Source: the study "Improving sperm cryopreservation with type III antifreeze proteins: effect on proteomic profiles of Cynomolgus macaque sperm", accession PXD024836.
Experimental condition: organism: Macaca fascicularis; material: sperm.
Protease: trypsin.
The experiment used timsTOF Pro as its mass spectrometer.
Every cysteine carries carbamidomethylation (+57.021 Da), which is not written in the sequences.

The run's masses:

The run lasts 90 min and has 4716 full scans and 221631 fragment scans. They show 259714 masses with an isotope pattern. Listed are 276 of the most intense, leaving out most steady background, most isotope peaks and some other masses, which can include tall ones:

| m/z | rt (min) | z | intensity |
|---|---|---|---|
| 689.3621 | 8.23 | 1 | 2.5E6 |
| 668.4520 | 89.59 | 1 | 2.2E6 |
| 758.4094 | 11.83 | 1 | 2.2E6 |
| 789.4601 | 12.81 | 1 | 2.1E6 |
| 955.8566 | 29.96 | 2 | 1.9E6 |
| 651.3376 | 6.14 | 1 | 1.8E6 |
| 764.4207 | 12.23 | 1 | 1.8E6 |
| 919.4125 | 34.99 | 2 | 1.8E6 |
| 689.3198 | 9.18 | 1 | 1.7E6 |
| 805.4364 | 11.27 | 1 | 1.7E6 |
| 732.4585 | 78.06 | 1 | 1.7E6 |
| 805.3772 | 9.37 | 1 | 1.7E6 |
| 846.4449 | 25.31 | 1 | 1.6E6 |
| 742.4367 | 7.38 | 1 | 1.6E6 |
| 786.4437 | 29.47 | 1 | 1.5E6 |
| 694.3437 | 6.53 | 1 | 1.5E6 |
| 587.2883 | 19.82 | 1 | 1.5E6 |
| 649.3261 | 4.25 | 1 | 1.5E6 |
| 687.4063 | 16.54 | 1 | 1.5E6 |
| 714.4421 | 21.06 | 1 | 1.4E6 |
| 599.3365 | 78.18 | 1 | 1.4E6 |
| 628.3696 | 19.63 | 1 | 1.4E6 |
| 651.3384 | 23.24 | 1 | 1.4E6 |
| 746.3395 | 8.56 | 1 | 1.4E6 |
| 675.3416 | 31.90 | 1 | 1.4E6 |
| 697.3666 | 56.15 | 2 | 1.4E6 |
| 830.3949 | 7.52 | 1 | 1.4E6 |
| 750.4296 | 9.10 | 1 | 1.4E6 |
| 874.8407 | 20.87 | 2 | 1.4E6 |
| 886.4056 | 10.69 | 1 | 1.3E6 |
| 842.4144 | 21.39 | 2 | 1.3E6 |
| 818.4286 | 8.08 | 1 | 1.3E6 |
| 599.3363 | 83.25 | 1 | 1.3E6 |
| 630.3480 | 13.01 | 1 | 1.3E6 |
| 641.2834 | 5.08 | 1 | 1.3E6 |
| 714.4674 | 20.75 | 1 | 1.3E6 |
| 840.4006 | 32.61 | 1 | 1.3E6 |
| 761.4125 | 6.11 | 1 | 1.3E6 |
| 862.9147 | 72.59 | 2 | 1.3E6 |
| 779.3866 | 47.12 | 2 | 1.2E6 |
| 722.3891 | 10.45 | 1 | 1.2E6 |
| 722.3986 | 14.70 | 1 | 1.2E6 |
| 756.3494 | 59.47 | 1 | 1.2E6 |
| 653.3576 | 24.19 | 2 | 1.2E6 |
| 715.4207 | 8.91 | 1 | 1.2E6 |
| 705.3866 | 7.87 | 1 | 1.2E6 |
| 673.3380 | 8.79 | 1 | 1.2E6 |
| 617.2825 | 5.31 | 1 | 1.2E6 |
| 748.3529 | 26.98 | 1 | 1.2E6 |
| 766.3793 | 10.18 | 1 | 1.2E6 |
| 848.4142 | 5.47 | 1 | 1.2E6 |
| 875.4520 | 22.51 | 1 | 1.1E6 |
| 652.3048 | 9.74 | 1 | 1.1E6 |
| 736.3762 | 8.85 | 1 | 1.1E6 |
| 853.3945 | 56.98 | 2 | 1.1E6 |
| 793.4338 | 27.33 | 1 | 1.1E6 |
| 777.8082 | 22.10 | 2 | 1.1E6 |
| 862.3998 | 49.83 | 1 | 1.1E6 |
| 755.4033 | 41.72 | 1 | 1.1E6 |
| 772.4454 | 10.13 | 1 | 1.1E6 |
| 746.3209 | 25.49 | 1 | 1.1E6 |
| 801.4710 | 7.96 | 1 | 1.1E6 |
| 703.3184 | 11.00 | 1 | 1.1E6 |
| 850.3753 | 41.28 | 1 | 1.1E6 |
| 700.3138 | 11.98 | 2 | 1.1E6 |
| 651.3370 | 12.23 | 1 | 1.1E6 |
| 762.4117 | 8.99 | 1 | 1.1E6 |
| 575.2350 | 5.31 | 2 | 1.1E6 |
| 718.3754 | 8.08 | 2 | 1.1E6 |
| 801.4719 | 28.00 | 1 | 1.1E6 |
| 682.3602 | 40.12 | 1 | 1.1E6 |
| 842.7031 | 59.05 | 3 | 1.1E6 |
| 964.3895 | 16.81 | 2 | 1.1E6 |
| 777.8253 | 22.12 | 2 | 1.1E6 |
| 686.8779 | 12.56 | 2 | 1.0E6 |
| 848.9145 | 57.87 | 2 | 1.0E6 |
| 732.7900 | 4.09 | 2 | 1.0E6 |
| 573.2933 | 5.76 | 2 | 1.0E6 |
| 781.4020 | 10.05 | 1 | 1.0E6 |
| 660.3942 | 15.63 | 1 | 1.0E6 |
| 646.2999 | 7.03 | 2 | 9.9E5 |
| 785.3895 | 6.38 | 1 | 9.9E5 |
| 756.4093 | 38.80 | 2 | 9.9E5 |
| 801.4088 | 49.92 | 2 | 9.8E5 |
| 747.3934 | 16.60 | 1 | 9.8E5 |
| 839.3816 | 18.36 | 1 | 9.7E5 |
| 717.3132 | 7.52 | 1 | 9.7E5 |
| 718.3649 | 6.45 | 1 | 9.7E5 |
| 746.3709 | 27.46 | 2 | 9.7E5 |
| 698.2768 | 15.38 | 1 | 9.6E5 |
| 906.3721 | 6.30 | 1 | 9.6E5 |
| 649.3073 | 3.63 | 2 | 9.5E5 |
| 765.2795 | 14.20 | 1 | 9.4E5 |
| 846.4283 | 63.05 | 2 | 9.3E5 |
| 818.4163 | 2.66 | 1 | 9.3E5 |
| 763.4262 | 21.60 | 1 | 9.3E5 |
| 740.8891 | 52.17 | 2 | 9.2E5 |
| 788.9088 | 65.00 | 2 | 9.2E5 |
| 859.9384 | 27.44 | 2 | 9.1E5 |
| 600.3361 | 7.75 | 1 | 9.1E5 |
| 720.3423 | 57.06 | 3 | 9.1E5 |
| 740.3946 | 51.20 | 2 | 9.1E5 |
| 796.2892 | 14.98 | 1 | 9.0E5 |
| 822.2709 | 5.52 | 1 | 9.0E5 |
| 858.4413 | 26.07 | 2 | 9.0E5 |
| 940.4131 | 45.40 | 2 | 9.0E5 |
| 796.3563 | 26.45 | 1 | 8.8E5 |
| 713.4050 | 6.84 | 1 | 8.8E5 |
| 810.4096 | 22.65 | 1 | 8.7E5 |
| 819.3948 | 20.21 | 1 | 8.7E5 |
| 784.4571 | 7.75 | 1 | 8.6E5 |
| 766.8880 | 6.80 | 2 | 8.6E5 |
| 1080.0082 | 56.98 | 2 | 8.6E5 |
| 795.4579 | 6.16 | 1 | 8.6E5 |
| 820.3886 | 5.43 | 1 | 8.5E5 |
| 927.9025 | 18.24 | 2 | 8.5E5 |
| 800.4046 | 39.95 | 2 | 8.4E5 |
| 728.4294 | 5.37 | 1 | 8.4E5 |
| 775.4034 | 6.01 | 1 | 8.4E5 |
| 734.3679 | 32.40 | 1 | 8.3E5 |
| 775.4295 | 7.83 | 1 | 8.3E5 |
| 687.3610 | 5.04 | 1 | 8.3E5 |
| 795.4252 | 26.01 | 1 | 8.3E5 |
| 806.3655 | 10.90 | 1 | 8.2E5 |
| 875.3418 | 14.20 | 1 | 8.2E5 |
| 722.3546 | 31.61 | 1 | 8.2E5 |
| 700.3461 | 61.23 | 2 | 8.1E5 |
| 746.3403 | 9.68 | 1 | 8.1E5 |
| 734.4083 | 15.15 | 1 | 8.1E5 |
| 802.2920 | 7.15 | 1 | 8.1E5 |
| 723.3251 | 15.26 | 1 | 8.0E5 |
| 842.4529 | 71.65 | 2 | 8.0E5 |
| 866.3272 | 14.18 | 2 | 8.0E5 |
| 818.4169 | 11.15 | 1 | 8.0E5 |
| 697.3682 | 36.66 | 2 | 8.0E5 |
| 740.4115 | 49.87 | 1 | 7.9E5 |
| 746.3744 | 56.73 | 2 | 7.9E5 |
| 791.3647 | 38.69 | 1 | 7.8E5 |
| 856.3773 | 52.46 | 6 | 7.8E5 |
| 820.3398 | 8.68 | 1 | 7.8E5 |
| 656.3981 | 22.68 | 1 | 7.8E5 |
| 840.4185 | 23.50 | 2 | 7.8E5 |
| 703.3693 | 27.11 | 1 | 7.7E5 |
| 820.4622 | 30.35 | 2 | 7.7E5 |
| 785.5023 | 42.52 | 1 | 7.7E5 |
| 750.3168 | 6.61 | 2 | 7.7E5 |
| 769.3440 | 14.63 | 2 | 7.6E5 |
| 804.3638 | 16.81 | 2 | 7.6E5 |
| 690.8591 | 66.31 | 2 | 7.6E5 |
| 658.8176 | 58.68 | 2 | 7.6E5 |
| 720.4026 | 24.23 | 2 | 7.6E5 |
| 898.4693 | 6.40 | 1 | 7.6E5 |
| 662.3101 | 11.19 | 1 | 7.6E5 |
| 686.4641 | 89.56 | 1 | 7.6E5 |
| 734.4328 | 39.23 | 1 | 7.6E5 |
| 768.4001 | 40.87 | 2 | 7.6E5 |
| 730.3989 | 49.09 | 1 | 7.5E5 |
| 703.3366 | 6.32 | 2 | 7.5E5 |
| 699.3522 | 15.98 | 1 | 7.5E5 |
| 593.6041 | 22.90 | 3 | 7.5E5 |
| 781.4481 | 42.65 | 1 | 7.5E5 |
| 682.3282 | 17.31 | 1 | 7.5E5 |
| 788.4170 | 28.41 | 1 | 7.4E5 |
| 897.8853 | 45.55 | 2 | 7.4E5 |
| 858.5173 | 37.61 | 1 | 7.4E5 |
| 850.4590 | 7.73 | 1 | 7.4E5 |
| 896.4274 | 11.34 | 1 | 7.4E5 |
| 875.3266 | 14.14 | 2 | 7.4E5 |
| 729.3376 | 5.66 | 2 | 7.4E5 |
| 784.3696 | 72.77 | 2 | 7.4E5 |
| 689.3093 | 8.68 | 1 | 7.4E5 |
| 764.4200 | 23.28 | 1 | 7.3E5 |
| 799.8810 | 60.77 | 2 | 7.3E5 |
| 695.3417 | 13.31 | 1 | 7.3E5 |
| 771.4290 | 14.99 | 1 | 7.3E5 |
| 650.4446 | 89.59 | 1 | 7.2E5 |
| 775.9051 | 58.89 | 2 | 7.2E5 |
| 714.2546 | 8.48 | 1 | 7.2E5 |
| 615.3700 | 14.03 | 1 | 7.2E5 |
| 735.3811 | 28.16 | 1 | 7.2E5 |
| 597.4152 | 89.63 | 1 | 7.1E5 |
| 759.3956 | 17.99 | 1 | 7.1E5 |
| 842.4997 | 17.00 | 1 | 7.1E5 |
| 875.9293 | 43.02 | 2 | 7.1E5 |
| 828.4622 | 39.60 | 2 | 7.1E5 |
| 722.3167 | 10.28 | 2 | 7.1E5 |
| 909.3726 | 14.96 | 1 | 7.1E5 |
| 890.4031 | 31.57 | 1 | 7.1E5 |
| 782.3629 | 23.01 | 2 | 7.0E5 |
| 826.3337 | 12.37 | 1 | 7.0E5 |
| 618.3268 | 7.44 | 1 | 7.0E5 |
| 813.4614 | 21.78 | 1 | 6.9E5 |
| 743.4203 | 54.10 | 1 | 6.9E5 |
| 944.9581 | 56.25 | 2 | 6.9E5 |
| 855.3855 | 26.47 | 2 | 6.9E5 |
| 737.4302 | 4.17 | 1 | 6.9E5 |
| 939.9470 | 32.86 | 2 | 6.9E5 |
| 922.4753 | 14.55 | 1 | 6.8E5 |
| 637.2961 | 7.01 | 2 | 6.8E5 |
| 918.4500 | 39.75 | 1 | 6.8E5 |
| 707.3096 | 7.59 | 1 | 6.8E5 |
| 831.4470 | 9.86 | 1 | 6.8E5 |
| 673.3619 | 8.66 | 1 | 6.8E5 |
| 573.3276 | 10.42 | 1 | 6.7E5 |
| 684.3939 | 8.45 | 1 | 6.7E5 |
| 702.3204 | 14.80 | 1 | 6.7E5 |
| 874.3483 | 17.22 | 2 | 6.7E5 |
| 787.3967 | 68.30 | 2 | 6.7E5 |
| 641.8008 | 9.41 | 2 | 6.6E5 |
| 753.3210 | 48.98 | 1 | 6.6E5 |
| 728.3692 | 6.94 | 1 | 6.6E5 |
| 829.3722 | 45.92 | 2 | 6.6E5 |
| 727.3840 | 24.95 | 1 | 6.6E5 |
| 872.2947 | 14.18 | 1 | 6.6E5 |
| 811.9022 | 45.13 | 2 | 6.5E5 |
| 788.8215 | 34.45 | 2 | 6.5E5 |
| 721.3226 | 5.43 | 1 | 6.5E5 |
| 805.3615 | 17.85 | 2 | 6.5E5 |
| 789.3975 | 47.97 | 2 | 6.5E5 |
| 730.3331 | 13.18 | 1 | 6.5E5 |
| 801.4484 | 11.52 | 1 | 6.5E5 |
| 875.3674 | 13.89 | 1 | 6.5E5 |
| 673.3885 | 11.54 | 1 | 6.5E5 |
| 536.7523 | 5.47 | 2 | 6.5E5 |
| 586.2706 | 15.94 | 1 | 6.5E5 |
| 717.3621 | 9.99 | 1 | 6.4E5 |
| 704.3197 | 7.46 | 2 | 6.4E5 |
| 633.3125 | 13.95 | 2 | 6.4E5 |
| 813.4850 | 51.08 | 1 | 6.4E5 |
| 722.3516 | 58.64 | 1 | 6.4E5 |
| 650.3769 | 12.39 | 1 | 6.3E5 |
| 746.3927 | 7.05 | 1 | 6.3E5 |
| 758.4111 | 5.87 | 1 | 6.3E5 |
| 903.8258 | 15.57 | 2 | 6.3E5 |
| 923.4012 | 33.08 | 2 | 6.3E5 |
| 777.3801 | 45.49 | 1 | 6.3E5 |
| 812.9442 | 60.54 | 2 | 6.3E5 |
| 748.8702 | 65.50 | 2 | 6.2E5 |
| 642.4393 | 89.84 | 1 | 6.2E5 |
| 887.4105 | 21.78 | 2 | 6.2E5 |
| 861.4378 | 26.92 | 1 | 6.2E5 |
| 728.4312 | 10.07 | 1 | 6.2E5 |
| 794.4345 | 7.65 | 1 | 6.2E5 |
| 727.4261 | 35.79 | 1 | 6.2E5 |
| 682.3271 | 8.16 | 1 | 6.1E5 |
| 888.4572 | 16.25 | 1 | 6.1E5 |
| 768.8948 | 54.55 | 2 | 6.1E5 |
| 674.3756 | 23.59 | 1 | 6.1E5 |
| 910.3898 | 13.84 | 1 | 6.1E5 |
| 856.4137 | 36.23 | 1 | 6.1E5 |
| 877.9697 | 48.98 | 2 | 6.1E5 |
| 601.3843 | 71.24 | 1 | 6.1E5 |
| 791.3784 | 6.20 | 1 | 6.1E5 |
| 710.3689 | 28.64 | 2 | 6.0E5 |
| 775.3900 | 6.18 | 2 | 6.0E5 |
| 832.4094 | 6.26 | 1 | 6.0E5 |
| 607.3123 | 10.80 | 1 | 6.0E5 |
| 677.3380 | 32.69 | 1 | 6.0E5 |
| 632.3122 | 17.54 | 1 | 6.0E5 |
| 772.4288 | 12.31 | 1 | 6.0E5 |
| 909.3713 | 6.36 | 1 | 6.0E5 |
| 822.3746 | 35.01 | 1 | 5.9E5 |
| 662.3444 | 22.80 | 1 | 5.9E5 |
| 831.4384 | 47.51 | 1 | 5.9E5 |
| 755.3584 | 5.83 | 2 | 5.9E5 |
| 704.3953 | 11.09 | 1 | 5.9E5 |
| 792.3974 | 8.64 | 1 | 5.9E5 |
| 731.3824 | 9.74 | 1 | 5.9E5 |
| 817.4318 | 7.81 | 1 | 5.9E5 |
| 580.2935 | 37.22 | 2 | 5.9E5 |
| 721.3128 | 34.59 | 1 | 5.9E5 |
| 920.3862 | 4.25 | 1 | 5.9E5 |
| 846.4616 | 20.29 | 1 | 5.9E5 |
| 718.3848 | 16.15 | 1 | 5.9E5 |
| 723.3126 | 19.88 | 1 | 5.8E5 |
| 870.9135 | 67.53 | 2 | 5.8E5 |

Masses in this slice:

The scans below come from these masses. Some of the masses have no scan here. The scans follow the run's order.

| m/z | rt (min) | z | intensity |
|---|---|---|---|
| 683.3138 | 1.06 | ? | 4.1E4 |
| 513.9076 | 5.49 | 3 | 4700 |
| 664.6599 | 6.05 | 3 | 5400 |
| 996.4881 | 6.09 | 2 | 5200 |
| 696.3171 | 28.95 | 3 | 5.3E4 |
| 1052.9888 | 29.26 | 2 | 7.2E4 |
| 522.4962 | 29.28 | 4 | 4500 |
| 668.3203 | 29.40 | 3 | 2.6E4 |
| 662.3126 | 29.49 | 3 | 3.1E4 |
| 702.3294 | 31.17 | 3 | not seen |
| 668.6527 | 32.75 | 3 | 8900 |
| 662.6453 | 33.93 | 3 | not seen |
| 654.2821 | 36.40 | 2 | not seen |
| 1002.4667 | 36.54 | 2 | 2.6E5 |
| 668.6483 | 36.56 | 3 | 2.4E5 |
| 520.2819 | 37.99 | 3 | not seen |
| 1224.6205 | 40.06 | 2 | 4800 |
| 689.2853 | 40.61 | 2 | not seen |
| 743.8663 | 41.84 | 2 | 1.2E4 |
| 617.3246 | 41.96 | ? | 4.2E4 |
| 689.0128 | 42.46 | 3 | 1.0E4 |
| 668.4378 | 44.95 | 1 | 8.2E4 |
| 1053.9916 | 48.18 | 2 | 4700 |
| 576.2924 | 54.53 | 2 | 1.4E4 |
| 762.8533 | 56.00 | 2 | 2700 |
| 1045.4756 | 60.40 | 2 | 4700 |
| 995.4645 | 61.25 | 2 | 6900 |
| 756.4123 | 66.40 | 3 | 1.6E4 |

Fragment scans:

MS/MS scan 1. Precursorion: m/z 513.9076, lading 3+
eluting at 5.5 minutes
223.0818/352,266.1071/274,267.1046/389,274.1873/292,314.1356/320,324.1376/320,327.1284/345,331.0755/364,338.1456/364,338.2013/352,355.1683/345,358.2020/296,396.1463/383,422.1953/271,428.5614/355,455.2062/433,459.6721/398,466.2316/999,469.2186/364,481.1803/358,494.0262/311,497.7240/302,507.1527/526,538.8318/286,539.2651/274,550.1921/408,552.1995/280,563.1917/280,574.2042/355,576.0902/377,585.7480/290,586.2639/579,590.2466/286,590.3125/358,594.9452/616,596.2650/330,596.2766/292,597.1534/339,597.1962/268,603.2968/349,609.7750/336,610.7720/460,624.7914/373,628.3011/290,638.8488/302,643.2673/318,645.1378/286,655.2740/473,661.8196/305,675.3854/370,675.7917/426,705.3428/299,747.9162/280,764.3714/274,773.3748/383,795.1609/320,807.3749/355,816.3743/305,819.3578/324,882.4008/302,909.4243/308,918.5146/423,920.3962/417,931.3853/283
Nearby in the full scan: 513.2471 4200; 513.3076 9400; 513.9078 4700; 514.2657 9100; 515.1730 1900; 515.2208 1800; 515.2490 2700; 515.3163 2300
Peak identities: no ion series assigned
Plausible peptides: no reliable match

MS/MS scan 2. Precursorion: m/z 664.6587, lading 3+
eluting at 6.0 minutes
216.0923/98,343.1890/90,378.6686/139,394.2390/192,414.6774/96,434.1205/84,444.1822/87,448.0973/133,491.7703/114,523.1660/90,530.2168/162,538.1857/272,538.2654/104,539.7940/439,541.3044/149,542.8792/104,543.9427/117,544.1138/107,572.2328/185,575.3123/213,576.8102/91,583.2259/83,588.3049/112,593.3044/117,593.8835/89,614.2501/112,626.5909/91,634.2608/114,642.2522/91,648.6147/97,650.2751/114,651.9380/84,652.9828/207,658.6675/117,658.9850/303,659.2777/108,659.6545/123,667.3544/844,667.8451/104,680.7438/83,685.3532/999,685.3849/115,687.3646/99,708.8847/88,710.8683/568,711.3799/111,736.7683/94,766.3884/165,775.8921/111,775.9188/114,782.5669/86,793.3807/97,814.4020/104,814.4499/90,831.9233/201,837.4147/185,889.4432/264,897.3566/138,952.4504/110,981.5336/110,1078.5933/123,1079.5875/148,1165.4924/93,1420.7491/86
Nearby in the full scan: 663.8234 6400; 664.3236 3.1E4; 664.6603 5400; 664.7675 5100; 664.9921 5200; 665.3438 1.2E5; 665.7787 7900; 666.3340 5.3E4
Peak identities: 216.09 b2, 343.19 y6(2+), 394.24 int PPAK, 444.18 b4, 539.79 y10(2+), 572.23 b5, 575.31 y11(2+), 588.30 y5, 642.25 b6-NH3, 658.67 p-H2O(3+), 658.99 p-NH3(3+), 659.28 b6, 667.35 y13(2+), 685.35 y6, 710.87 y14(2+), 766.39 y15-NH3(2+), 831.92 y16(2+), 897.36 b9-NH3, 981.53 y9, 1078.59 y10, 1079.59 y10+i, 1420.75 y14
Plausible peptides:
1. TNNNQSPSAPPAKPPSTQR (0.99)

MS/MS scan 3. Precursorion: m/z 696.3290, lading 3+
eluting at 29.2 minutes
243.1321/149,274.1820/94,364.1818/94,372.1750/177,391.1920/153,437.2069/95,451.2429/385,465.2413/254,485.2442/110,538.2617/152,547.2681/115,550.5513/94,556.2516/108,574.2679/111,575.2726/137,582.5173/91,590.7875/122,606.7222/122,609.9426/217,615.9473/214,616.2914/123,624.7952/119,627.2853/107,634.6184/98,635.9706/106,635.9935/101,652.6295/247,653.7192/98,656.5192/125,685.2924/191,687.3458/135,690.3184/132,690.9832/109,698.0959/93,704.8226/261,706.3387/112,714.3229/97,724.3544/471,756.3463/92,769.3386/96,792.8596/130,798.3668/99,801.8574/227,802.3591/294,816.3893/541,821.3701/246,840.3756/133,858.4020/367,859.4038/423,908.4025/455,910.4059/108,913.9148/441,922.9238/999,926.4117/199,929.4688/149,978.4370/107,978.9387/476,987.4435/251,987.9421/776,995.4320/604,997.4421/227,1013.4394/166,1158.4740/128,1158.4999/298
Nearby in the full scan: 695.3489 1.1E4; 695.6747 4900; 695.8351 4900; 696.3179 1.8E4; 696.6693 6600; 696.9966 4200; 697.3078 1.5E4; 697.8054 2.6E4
Peak identities: no ion series assigned
Plausible peptides: not identified

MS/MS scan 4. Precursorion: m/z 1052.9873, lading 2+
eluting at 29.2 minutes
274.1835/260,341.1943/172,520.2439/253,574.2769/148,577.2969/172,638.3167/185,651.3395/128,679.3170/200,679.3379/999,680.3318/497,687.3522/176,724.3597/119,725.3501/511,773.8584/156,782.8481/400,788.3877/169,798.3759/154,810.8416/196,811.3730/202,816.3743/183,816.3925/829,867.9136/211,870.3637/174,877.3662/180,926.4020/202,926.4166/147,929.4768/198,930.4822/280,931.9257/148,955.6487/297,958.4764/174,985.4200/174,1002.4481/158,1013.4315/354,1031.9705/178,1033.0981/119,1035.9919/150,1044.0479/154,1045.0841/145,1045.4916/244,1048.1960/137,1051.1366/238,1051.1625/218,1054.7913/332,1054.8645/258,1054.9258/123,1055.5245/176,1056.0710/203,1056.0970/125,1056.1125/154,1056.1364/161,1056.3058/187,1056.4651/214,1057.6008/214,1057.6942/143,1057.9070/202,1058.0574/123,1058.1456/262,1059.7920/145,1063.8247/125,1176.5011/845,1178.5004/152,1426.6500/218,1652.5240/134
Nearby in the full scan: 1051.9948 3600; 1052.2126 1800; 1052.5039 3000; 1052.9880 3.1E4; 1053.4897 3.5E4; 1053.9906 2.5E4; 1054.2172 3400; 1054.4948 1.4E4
Peak identities: 274.18 y2, 651.34 a6, 679.34 b6, 724.36 y6, 773.86 y13-NH3(2+), 798.38 b7-H2O, 816.39 b7, 926.42 y8, 929.48 b8, 931.93 y16(2+), 1013.43 y9, 1176.50 y10, 1426.65 y12
Plausible peptides:
1. LEELGHHIYSSDSSFEVR (0.90)

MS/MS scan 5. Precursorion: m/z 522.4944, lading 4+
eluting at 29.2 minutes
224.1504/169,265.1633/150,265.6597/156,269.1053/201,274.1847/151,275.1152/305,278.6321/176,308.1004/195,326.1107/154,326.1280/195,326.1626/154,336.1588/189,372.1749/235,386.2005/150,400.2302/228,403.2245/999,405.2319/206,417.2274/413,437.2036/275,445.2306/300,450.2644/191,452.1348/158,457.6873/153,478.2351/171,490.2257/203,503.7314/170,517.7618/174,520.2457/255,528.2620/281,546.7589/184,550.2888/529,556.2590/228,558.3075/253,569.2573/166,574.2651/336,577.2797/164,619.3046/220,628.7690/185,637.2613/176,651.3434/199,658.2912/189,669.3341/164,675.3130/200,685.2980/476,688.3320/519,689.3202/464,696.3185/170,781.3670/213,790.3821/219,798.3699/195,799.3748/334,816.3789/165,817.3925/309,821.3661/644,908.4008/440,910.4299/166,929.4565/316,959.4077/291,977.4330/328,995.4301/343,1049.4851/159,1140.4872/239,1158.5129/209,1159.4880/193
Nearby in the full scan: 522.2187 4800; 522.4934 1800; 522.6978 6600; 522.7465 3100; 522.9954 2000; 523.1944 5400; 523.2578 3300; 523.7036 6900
Peak identities: 274.18 y2, 372.17 b3, 386.20 y3-NH3, 403.22 y3, 490.23 b13(3+), 550.29 y4, 619.30 y5, 688.33 y6-H2O, 689.32 y6-NH3, 696.32 y12-NH3(2+), 798.37 b7-H2O, 816.38 b7, 821.37 y7, 908.40 y8, 929.46 b8, 977.43 y9-H2O, 995.43 y9, 1140.49 y10-H2O, 1158.51 y10
Plausible peptides:
1. LEELGHHIYSSDSS(-18.01)FEVR (0.35)
2. LEELGHHIYSSDS(-18.01)SFEVR (0.05)
3. something else (0.60)
Too few site-determining ions to place the modification firmly.

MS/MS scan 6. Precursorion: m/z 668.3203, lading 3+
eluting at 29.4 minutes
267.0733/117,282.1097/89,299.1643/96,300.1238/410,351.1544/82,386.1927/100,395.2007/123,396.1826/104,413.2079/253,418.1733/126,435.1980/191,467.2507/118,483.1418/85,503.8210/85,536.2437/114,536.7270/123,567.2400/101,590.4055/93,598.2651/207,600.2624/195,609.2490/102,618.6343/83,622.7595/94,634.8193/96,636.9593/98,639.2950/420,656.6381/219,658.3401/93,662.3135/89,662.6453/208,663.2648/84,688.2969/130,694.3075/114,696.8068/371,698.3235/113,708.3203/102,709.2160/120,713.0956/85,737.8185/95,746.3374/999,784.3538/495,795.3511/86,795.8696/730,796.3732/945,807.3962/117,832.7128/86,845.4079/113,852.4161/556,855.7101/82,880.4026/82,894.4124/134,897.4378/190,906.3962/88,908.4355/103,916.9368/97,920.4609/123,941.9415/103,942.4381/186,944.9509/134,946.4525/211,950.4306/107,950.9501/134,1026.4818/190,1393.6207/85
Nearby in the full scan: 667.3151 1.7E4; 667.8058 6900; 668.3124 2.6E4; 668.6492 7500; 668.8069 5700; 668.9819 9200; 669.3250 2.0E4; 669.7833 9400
Peak identities: 300.12 b3, 395.20 b4-H2O, 396.18 b4-NH3, 413.21 b4, 418.17 y3-NH3, 435.20 y3, 598.27 y4, 639.30 y10(2+), 662.31 p-H2O(3+), 662.65 p-NH3(3+), 688.30 y11-NH3(2+), 696.81 y11(2+), 737.82 y12-NH3(2+), 746.34 y12(2+), 784.35 y6, 795.87 y13(2+), 796.37 y13(2+)+i, 852.42 y14(2+), 880.40 y7-NH3, 897.44 y7, 944.95 y16(2+), 1026.48 y8
Plausible peptides:
1. NGQLVVDNHEISVYQCK (0.99)

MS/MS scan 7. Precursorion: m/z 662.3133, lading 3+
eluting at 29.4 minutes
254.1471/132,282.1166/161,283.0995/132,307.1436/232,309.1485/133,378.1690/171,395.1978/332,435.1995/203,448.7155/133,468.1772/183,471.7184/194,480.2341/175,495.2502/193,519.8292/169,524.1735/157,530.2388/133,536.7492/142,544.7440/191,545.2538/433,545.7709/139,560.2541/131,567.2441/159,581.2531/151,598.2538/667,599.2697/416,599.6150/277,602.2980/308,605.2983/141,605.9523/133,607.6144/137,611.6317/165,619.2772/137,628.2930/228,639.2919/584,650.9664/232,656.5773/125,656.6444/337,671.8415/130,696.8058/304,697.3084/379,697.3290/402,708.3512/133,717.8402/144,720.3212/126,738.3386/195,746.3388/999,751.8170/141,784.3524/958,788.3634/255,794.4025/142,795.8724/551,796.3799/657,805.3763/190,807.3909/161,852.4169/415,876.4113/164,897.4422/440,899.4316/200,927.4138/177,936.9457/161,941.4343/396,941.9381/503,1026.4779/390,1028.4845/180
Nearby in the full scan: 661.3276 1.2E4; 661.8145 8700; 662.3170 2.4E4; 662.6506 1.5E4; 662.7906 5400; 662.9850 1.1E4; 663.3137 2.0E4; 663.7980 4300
Peak identities: no ion series assigned
Plausible peptides: unassigned

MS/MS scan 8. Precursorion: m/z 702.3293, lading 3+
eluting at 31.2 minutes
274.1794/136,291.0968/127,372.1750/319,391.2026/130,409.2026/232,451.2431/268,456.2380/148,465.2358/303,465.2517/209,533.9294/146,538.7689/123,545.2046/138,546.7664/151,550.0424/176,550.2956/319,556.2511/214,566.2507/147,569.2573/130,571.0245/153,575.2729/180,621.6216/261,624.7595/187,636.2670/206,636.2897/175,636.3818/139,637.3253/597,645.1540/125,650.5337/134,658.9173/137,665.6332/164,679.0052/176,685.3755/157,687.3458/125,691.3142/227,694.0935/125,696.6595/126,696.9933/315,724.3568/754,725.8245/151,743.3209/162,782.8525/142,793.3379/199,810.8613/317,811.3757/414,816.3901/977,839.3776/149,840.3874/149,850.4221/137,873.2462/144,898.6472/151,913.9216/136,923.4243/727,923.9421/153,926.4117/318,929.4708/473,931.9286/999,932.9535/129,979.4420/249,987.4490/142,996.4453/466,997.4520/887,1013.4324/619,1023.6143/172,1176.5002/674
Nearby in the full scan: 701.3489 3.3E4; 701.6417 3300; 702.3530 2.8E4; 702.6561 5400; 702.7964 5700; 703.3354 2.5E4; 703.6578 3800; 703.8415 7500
The same neutral mass as scan 4, at another charge, but 2 min later. Recurring here: that scan's b7, b8, y2, y6, y8, y9, y10 and y16(2+).
Peak identities: 274.18 y2, 372.18 b3, 456.24 b8-H2O(2+), 465.24 b8(2+), 546.77 b9(2+), 550.30 y4, 621.62 y16(3+), 636.29 y11-H2O(2+), 637.33 y5, 691.31 b12(2+), 696.66 p-NH3(3+), 724.36 y6, 725.82 b13-H2O(2+), 810.86 y14(2+), 816.39 b7, 839.38 y7, 840.39 y7+i, 923.42 y16-NH3(2+), 926.41 y8, 929.47 b8, 931.93 y16(2+), 987.45 y17-H2O(2+), 996.45 y17(2+), 1013.43 y9, 1176.50 y10
Plausible peptides:
1. LEELGHHIYSSDSSFEVR (0.99)

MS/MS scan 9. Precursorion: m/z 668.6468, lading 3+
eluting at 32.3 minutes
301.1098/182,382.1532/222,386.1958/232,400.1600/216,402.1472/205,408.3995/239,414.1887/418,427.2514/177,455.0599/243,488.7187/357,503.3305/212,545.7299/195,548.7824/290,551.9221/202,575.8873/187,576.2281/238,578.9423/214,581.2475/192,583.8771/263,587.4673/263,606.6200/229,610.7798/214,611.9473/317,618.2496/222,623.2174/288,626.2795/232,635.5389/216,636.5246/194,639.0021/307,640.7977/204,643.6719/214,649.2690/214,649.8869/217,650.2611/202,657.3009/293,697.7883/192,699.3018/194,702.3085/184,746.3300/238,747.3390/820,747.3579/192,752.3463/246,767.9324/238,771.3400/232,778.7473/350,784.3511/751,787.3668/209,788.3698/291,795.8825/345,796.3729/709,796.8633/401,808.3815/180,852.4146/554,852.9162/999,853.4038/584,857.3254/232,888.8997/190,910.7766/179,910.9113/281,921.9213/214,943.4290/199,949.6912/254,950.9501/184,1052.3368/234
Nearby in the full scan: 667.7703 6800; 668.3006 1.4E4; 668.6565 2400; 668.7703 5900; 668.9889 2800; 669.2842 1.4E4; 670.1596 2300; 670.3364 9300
Peak identities: no ion series assigned
Plausible peptides: unidentified

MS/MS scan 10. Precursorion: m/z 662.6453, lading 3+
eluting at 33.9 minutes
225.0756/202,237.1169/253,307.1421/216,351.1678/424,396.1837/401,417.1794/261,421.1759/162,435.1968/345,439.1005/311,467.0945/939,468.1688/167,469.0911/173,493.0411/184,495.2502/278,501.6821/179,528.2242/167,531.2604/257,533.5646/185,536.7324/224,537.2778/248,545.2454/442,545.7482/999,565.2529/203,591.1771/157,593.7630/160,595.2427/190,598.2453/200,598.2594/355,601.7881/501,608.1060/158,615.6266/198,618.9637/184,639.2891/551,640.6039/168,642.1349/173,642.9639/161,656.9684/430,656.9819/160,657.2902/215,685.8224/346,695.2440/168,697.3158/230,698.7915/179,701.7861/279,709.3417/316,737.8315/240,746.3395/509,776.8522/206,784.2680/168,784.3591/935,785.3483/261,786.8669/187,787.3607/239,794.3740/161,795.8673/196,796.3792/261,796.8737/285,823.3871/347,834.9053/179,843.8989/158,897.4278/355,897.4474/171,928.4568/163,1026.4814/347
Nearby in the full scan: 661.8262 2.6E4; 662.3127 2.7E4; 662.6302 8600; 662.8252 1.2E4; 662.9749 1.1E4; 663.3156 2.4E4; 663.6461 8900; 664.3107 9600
Peak identities: 307.14 y2, 396.18 b4, 435.20 y3, 495.25 b5, 536.73 b10-NH3(2+), 545.25 b10(2+), 598.26 y4, 601.79 b11(2+), 639.29 y10(2+), 656.97 p-NH3(3+), 709.34 b7, 737.83 y12-NH3(2+), 746.34 y12(2+), 784.36 y6, 786.87 y13-H2O(2+), 787.36 y13-NH3(2+), 795.87 y13(2+), 823.39 b8, 843.90 y14-NH3(2+), 897.45 y7, 1026.48 y8
Plausible peptides:
1. N(-17.03)GQLVVDNHEISVYQCK (0.40)
2. NGQ(-17.03)LVVDNHEISVYQCK (0.25)
3. something else (0.35)
Too few site-determining ions to place the modification firmly.

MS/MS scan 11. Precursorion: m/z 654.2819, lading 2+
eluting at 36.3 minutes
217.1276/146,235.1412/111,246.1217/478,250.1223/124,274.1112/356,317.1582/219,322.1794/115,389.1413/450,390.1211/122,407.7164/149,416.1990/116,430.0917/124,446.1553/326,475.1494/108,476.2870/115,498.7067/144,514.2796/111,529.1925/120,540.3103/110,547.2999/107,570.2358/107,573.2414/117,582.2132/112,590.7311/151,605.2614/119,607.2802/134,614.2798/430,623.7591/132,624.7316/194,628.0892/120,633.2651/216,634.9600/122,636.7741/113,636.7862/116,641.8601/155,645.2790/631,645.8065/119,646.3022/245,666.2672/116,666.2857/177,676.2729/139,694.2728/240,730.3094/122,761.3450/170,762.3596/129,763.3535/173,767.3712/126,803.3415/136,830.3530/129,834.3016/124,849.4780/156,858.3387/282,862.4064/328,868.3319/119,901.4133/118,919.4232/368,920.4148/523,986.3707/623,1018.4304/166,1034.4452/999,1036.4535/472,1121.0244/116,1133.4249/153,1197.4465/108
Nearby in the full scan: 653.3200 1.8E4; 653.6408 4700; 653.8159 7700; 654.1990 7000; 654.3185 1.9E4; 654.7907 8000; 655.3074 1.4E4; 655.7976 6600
Peak identities: no ion series assigned
Plausible peptides: unidentified

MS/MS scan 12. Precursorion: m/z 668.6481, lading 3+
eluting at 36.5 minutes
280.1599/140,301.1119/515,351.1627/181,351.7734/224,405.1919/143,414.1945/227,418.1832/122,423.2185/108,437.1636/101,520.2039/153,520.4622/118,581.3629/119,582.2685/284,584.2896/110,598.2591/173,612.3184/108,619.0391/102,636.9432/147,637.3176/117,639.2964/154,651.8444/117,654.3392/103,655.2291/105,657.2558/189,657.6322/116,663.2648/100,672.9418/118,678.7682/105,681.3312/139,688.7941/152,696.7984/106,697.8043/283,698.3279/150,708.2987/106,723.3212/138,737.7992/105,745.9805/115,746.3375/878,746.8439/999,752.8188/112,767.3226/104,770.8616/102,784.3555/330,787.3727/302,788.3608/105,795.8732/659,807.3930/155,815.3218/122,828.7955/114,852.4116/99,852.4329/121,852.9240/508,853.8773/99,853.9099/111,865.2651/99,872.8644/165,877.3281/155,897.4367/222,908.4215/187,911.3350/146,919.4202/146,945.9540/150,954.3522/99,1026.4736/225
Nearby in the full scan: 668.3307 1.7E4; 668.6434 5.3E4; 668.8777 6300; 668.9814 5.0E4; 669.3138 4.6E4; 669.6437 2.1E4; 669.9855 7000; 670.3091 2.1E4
Compared with scan 6, the neutral mass is about 0.98 Da heavier. Recurring here: that scan's y6, y7, y8, y10(2+), y11(2+), y12(2+), y13(2+) and y14(2+). Moved by the same mass: that scan's b3 to 301.11, b4 to 414.19.
Peak identities: 301.11 b3, 414.19 b4, 582.27 y9(2+), 598.26 y4, 612.32 b6, 639.30 y10(2+), 696.80 y11(2+), 746.34 y12(2+), 746.84 y12(2+)+i, 767.32 y6-NH3, 784.36 y6, 787.37 y13-NH3(2+), 795.87 y13(2+), 852.41 y14(2+), 897.44 y7, 1026.47 y8
Plausible peptides:
1. N(+0.98)GQLVVDNHEISVYQCK (0.95)

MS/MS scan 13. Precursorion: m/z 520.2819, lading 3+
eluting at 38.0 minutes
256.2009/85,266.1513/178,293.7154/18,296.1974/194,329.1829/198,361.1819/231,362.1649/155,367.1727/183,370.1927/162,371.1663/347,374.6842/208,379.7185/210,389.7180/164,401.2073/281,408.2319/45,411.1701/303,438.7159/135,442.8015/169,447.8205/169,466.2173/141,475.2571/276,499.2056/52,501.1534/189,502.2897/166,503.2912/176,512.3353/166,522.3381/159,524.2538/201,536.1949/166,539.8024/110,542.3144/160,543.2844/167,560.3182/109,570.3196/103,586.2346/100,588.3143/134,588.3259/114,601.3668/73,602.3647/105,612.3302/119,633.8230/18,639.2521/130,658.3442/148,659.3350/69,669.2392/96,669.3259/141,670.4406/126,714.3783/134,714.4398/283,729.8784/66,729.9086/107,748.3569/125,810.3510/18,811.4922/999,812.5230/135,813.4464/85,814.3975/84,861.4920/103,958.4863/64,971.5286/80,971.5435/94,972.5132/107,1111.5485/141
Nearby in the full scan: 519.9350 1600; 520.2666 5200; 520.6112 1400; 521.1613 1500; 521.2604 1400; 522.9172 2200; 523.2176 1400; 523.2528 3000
Peak identities: 374.68 b6(2+), 502.29 y4, 570.32 b5-H2O, 588.33 b5, 601.37 y5, 714.44 y6, 748.36 b6, 811.49 y7, 958.49 b8, 971.53 y8
Plausible peptides:
1. HSLHLCPLVIDVR (0.80)
2. something else (0.20)

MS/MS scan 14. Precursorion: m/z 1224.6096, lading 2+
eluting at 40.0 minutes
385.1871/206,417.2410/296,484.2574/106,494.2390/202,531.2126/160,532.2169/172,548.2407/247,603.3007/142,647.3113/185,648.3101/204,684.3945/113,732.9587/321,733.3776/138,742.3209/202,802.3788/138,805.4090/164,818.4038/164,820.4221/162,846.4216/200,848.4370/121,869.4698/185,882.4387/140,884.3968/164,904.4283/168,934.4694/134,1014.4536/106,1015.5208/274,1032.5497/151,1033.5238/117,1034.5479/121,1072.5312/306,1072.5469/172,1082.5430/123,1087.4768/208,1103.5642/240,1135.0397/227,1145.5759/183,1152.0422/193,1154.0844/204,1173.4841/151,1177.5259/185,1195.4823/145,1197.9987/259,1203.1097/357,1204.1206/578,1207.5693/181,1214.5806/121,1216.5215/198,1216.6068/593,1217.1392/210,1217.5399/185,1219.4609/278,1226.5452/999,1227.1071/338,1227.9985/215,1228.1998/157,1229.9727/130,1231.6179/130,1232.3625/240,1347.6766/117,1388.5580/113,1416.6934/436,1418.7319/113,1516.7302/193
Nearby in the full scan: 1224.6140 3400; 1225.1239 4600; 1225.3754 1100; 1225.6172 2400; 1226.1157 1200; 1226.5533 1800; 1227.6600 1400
Peak identities: 417.24 y4, 531.21 b5-NH3, 548.24 b5, 647.31 b6, 818.40 b7, 846.42 y8, 1015.52 b9-NH3, 1032.55 b9, 1103.56 b10, 1231.62 b11, 1416.69 y14
Plausible peptides:
1. AAYNQVK(+43.01)TIAQGNLSNTDVQAAK (0.40)
2. something else (0.60)

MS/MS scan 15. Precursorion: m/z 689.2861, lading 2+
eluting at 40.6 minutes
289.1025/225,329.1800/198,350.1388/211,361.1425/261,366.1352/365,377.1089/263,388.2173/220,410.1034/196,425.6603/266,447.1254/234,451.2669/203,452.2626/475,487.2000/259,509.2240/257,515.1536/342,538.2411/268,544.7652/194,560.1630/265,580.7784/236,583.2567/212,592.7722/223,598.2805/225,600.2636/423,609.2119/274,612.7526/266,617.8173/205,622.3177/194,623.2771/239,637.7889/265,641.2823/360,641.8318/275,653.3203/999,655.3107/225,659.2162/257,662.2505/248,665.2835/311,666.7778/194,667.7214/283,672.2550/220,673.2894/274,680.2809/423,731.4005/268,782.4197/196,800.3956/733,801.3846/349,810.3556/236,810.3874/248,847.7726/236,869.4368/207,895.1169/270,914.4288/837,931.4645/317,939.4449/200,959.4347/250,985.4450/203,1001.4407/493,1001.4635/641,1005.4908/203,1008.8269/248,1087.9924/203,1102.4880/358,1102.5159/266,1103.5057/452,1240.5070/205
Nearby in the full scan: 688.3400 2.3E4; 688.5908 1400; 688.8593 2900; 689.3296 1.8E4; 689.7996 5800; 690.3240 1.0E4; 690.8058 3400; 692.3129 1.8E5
Peak identities: 377.11 b3, 451.27 y3, 560.16 b5-H2O, 600.26 y10-H2O(2+), 653.32 y5, 680.28 p-H2O(2+), 800.40 y6, 914.43 y7, 1001.46 y8, 1102.52 y9
Plausible peptides:
1. CDTSNFSDYIR (0.99)

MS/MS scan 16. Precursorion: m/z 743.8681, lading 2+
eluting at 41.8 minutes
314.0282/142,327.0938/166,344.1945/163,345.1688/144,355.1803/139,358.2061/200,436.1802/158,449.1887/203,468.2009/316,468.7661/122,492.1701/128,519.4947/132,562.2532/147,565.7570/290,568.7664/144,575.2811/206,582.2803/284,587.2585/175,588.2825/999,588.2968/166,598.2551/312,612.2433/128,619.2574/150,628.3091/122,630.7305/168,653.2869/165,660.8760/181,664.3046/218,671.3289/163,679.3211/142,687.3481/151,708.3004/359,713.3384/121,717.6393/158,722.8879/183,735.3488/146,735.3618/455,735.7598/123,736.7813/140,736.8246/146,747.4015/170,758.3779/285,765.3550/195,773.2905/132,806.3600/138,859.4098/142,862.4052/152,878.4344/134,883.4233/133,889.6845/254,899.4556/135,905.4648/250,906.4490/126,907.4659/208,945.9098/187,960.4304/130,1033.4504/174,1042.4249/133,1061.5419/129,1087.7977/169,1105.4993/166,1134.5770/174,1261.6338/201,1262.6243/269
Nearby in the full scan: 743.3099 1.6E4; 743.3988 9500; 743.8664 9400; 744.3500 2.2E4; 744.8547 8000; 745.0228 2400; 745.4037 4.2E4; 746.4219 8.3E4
Peak identities: 582.28 b5, 588.30 y5, 687.35 y6, 735.36 p-NH3(2+), 899.46 b8, 905.46 y8, 1261.63 y11
Plausible peptides:
1. PQQIDFAVPANMR (0.45)
2. something else (0.55)

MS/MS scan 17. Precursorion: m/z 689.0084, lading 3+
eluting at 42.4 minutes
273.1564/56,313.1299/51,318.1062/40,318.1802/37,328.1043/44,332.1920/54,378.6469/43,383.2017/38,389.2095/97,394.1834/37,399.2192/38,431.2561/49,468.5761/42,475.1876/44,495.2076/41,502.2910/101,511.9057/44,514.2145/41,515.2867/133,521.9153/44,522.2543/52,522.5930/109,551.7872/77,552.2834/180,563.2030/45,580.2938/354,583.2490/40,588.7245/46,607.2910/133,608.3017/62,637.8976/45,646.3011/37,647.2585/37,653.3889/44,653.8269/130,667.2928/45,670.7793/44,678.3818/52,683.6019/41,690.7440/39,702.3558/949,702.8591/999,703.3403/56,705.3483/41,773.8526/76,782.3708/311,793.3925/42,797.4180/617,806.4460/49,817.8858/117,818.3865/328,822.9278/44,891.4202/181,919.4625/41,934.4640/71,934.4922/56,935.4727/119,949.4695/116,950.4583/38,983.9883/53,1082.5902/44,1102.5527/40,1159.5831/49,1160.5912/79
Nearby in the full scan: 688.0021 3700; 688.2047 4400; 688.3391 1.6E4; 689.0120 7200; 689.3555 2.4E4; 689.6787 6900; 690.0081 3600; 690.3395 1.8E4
Peak identities: 332.19 int ALF, 431.26 b4, 502.29 b5, 515.29 y5, 551.79 y11(2+), 580.29 y12(2+), 607.29 int PFGPAH, 653.83 y13(2+), 702.36 y14(2+), 702.86 y14(2+)+i, 773.85 y15-NH3(2+), 782.37 y15(2+), 797.42 y8, 817.89 y16(2+), 891.42 y17(2+), 934.46 y9, 1102.55 y11, 1159.58 y12
Plausible peptides:
1. VALFACPFGPAHPNAPATAR (0.99)

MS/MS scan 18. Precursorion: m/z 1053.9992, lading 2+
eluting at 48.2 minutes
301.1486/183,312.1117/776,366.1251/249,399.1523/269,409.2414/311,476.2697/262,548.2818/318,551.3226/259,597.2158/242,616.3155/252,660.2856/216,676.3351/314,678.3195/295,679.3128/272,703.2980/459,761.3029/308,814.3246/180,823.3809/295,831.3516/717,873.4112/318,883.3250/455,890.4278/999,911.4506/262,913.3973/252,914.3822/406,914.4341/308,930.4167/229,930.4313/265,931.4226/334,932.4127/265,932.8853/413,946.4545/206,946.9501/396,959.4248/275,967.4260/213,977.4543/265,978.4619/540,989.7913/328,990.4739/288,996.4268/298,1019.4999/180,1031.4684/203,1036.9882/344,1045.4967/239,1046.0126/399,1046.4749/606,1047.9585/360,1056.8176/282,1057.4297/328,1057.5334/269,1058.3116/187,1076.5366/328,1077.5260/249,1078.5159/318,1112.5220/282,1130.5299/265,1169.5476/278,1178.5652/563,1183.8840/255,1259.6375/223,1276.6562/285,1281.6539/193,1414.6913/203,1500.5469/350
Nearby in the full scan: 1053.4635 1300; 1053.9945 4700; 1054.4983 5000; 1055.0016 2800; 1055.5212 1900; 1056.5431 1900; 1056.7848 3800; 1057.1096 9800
Peak identities: 399.15 b5-H2O, 548.28 y4, 676.34 y5, 703.30 b8, 814.32 b10-NH3, 831.35 b10, 873.41 y7-NH3, 890.43 y7, 913.40 b11-NH3, 930.43 b11, 946.45 y19(2+), 946.95 y19(2+)+i, 977.45 y8, 1031.47 b12, 1045.50 p-NH3(2+), 1076.54 y9, 1112.52 b13-H2O, 1130.53 b13, 1259.64 y11-NH3, 1276.66 y11
Plausible peptides:
1. QSGGSSQAGAVTVSDVQELMR (0.90)

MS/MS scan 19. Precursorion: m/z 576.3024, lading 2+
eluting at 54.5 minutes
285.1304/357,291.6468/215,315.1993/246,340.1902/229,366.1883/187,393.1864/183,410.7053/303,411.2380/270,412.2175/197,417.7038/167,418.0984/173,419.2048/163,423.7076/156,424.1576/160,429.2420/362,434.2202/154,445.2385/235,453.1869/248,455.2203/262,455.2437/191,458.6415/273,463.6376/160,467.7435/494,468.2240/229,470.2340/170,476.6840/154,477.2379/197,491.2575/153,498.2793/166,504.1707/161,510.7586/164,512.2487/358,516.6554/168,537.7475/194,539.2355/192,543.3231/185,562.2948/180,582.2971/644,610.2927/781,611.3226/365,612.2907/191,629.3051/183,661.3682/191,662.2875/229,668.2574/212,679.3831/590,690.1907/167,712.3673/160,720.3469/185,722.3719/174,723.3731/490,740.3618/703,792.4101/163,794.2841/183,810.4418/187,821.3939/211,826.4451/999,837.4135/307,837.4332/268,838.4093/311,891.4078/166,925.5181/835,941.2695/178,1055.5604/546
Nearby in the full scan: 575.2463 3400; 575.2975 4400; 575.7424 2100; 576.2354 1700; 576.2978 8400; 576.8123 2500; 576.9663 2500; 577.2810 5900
Peak identities: 315.20 y3, 340.19 y6(2+), 410.71 b7-NH3(2+), 412.22 y4-NH3, 429.24 y4, 455.22 b4-H2O, 467.74 b8(2+), 582.30 a5, 610.29 b5, 679.38 y6, 723.37 b6, 826.45 y7, 837.41 b7, 838.41 b7+i, 925.52 y8
Plausible peptides:
1. PEVFHLNPAK (0.90)

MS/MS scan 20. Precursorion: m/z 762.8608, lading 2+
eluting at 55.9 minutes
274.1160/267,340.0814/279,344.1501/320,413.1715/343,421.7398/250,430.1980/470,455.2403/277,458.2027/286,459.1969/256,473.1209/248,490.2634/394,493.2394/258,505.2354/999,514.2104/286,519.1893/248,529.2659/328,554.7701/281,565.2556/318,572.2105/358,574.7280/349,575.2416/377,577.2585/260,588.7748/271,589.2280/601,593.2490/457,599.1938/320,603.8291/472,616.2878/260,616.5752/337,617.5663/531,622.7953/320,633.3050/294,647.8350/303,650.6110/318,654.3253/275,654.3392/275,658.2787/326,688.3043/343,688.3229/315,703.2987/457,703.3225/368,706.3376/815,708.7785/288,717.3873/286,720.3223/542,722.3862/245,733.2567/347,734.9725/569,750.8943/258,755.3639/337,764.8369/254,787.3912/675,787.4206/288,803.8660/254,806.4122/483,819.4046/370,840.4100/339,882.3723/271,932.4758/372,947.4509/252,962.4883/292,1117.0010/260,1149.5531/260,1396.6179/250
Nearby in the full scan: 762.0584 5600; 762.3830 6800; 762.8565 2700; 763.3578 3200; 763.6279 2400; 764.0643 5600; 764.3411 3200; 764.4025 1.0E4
Peak identities: 413.17 b4-NH3, 430.20 b4, 490.26 int VNYL, 505.24 y4, 565.26 a5, 575.24 b5-H2O, 593.25 b5, 616.29 y5-NH3, 633.31 y5, 688.32 b6-H2O, 703.30 y6-NH3, 706.34 b6, 720.32 y6, 787.39 b7-H2O, 819.40 y7, 932.48 y8
Plausible peptides:
1. ESVNYLVSQQNML (0.99)

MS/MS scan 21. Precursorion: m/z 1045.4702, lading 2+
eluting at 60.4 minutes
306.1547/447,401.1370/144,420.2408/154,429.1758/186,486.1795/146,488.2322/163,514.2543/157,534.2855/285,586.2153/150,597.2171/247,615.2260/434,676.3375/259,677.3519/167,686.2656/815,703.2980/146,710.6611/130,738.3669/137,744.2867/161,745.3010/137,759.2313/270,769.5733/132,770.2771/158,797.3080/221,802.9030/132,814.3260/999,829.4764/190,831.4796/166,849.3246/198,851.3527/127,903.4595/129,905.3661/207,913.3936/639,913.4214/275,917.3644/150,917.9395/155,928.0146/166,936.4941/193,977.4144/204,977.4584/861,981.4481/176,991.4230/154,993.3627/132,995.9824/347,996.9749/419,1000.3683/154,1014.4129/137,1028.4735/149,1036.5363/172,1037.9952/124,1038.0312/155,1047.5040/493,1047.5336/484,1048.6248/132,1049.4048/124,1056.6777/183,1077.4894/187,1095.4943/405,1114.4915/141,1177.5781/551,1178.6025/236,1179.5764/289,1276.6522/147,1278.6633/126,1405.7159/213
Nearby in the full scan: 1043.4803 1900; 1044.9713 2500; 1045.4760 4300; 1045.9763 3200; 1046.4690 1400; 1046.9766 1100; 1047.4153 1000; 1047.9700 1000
Against scan 18, the neutral mass is about 17.06 Da lighter. Recurring here: scan 18's y5, y8 and y11. Moved by the same mass: scan 18's b11 to 913.39.
Peak identities: 306.15 y2, 597.22 b7-H2O, 615.23 b7, 676.34 y5, 686.27 b8, 738.37 y14(2+), 797.31 b10-NH3, 814.33 b10, 913.39 b11, 917.94 y18(2+), 977.46 y8, 981.45 y20-NH3(2+), 1095.49 b13-H2O, 1177.58 y10, 1276.65 y11
Plausible peptides:
1. (-17.03)-QSGGSSQAGAVTVSDVQELMR (0.90)

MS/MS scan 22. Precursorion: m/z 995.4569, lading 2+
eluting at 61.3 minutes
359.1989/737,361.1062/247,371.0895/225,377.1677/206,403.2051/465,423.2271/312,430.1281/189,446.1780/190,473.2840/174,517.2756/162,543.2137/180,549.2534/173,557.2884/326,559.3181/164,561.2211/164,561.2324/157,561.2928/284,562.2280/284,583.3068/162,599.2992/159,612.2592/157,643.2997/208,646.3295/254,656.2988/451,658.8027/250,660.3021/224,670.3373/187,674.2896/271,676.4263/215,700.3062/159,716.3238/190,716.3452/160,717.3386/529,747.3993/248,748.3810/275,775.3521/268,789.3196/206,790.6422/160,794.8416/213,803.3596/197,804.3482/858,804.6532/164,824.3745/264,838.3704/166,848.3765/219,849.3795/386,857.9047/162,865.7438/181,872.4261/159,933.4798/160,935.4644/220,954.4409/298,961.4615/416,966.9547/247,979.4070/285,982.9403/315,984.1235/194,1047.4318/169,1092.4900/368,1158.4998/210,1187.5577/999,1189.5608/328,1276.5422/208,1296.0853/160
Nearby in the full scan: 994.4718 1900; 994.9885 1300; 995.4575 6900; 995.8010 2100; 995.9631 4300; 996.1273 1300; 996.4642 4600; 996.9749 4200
Peak identities: 361.11 b3, 377.17 y3, 543.21 b5-H2O, 549.25 y5, 561.23 b5, 656.30 b6-H2O, 658.80 y12(2+), 700.31 y7-NH3, 717.34 y7, 775.35 a7, 803.36 b7, 848.38 y8, 872.43 y16(2+), 961.46 y9, 1187.56 y11
Plausible peptides:
1. DMNLSLEPEIMPAATDSR (0.90)

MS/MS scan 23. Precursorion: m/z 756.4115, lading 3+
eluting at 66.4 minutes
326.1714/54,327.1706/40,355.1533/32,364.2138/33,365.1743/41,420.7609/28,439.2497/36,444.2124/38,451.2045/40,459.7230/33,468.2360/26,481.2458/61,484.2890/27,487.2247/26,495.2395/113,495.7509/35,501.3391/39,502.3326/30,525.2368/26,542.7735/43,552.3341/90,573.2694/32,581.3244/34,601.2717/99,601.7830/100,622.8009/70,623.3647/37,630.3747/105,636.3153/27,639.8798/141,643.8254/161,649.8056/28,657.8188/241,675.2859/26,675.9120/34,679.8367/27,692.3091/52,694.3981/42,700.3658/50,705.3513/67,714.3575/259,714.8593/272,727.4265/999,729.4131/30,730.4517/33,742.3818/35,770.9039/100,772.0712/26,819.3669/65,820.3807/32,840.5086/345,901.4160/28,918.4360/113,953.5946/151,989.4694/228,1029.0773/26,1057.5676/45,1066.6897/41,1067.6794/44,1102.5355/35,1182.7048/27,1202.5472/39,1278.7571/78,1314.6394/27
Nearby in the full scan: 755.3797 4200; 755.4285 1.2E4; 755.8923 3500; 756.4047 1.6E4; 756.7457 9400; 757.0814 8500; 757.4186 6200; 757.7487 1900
Peak identities: 364.21 y6(2+), 420.76 y7(2+), 439.25 int PDLL, 451.20 b9-NH3(2+), 459.72 b9(2+), 495.24 b10(2+), 501.34 y4, 552.33 int PDLLL, 581.32 int PEQII, 601.27 b12(2+), 630.37 y5, 639.88 y11(2+), 657.82 b13(2+), 705.35 b14-H2O(2+), 714.36 b14(2+), 714.86 b14(2+)+i, 727.43 y6, 770.90 b15(2+), 819.37 b8, 840.51 y7, 901.42 b9-NH3, 918.44 b9, 953.59 y8, 989.47 b10, 1066.69 y9, 1278.76 y11, 1314.64 b13
Plausible peptides:
1. GPGDNLHQVAPDLLLPEQIIK (0.90)

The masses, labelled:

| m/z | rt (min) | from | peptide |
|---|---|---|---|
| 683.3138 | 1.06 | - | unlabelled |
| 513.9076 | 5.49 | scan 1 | unlabelled |
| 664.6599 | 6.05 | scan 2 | TNNNQSPSAPPAKPPSTQR |
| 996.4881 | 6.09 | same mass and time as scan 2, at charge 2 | TNNNQSPSAPPAKPPSTQR |
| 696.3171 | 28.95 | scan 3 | unlabelled |
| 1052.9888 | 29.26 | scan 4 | LEELGHHIYSSDSSFEVR |
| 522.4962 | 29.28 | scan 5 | LEELGHHIYSSDSS(-18.01)FEVR (only a guess) |
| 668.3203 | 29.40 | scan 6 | NGQLVVDNHEISVYQCK |
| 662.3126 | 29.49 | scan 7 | unlabelled |
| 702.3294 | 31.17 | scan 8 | LEELGHHIYSSDSSFEVR |
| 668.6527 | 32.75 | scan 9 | unlabelled |
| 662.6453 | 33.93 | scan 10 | N(-17.03)GQLVVDNHEISVYQCK (only a guess) |
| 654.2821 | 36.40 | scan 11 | unlabelled |
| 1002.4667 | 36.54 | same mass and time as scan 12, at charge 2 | N(+0.98)GQLVVDNHEISVYQCK |
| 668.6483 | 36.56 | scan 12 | N(+0.98)GQLVVDNHEISVYQCK |
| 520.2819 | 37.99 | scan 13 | HSLHLCPLVIDVR (uncertain) |
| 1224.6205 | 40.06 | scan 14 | AAYNQVK(+43.01)TIAQGNLSNTDVQAAK (only a guess) |
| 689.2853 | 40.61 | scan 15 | CDTSNFSDYIR |
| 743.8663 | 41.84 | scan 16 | PQQIDFAVPANMR (only a guess) |
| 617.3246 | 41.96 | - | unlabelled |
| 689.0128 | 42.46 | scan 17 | VALFACPFGPAHPNAPATAR |
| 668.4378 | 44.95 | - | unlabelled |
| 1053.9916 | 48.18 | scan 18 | QSGGSSQAGAVTVSDVQELMR |
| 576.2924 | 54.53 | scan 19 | PEVFHLNPAK |
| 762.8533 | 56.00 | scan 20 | ESVNYLVSQQNML |
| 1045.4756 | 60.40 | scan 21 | (-17.03)-QSGGSSQAGAVTVSDVQELMR |
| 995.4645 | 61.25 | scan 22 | DMNLSLEPEIMPAATDSR |
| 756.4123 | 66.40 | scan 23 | GPGDNLHQVAPDLLLPEQIIK |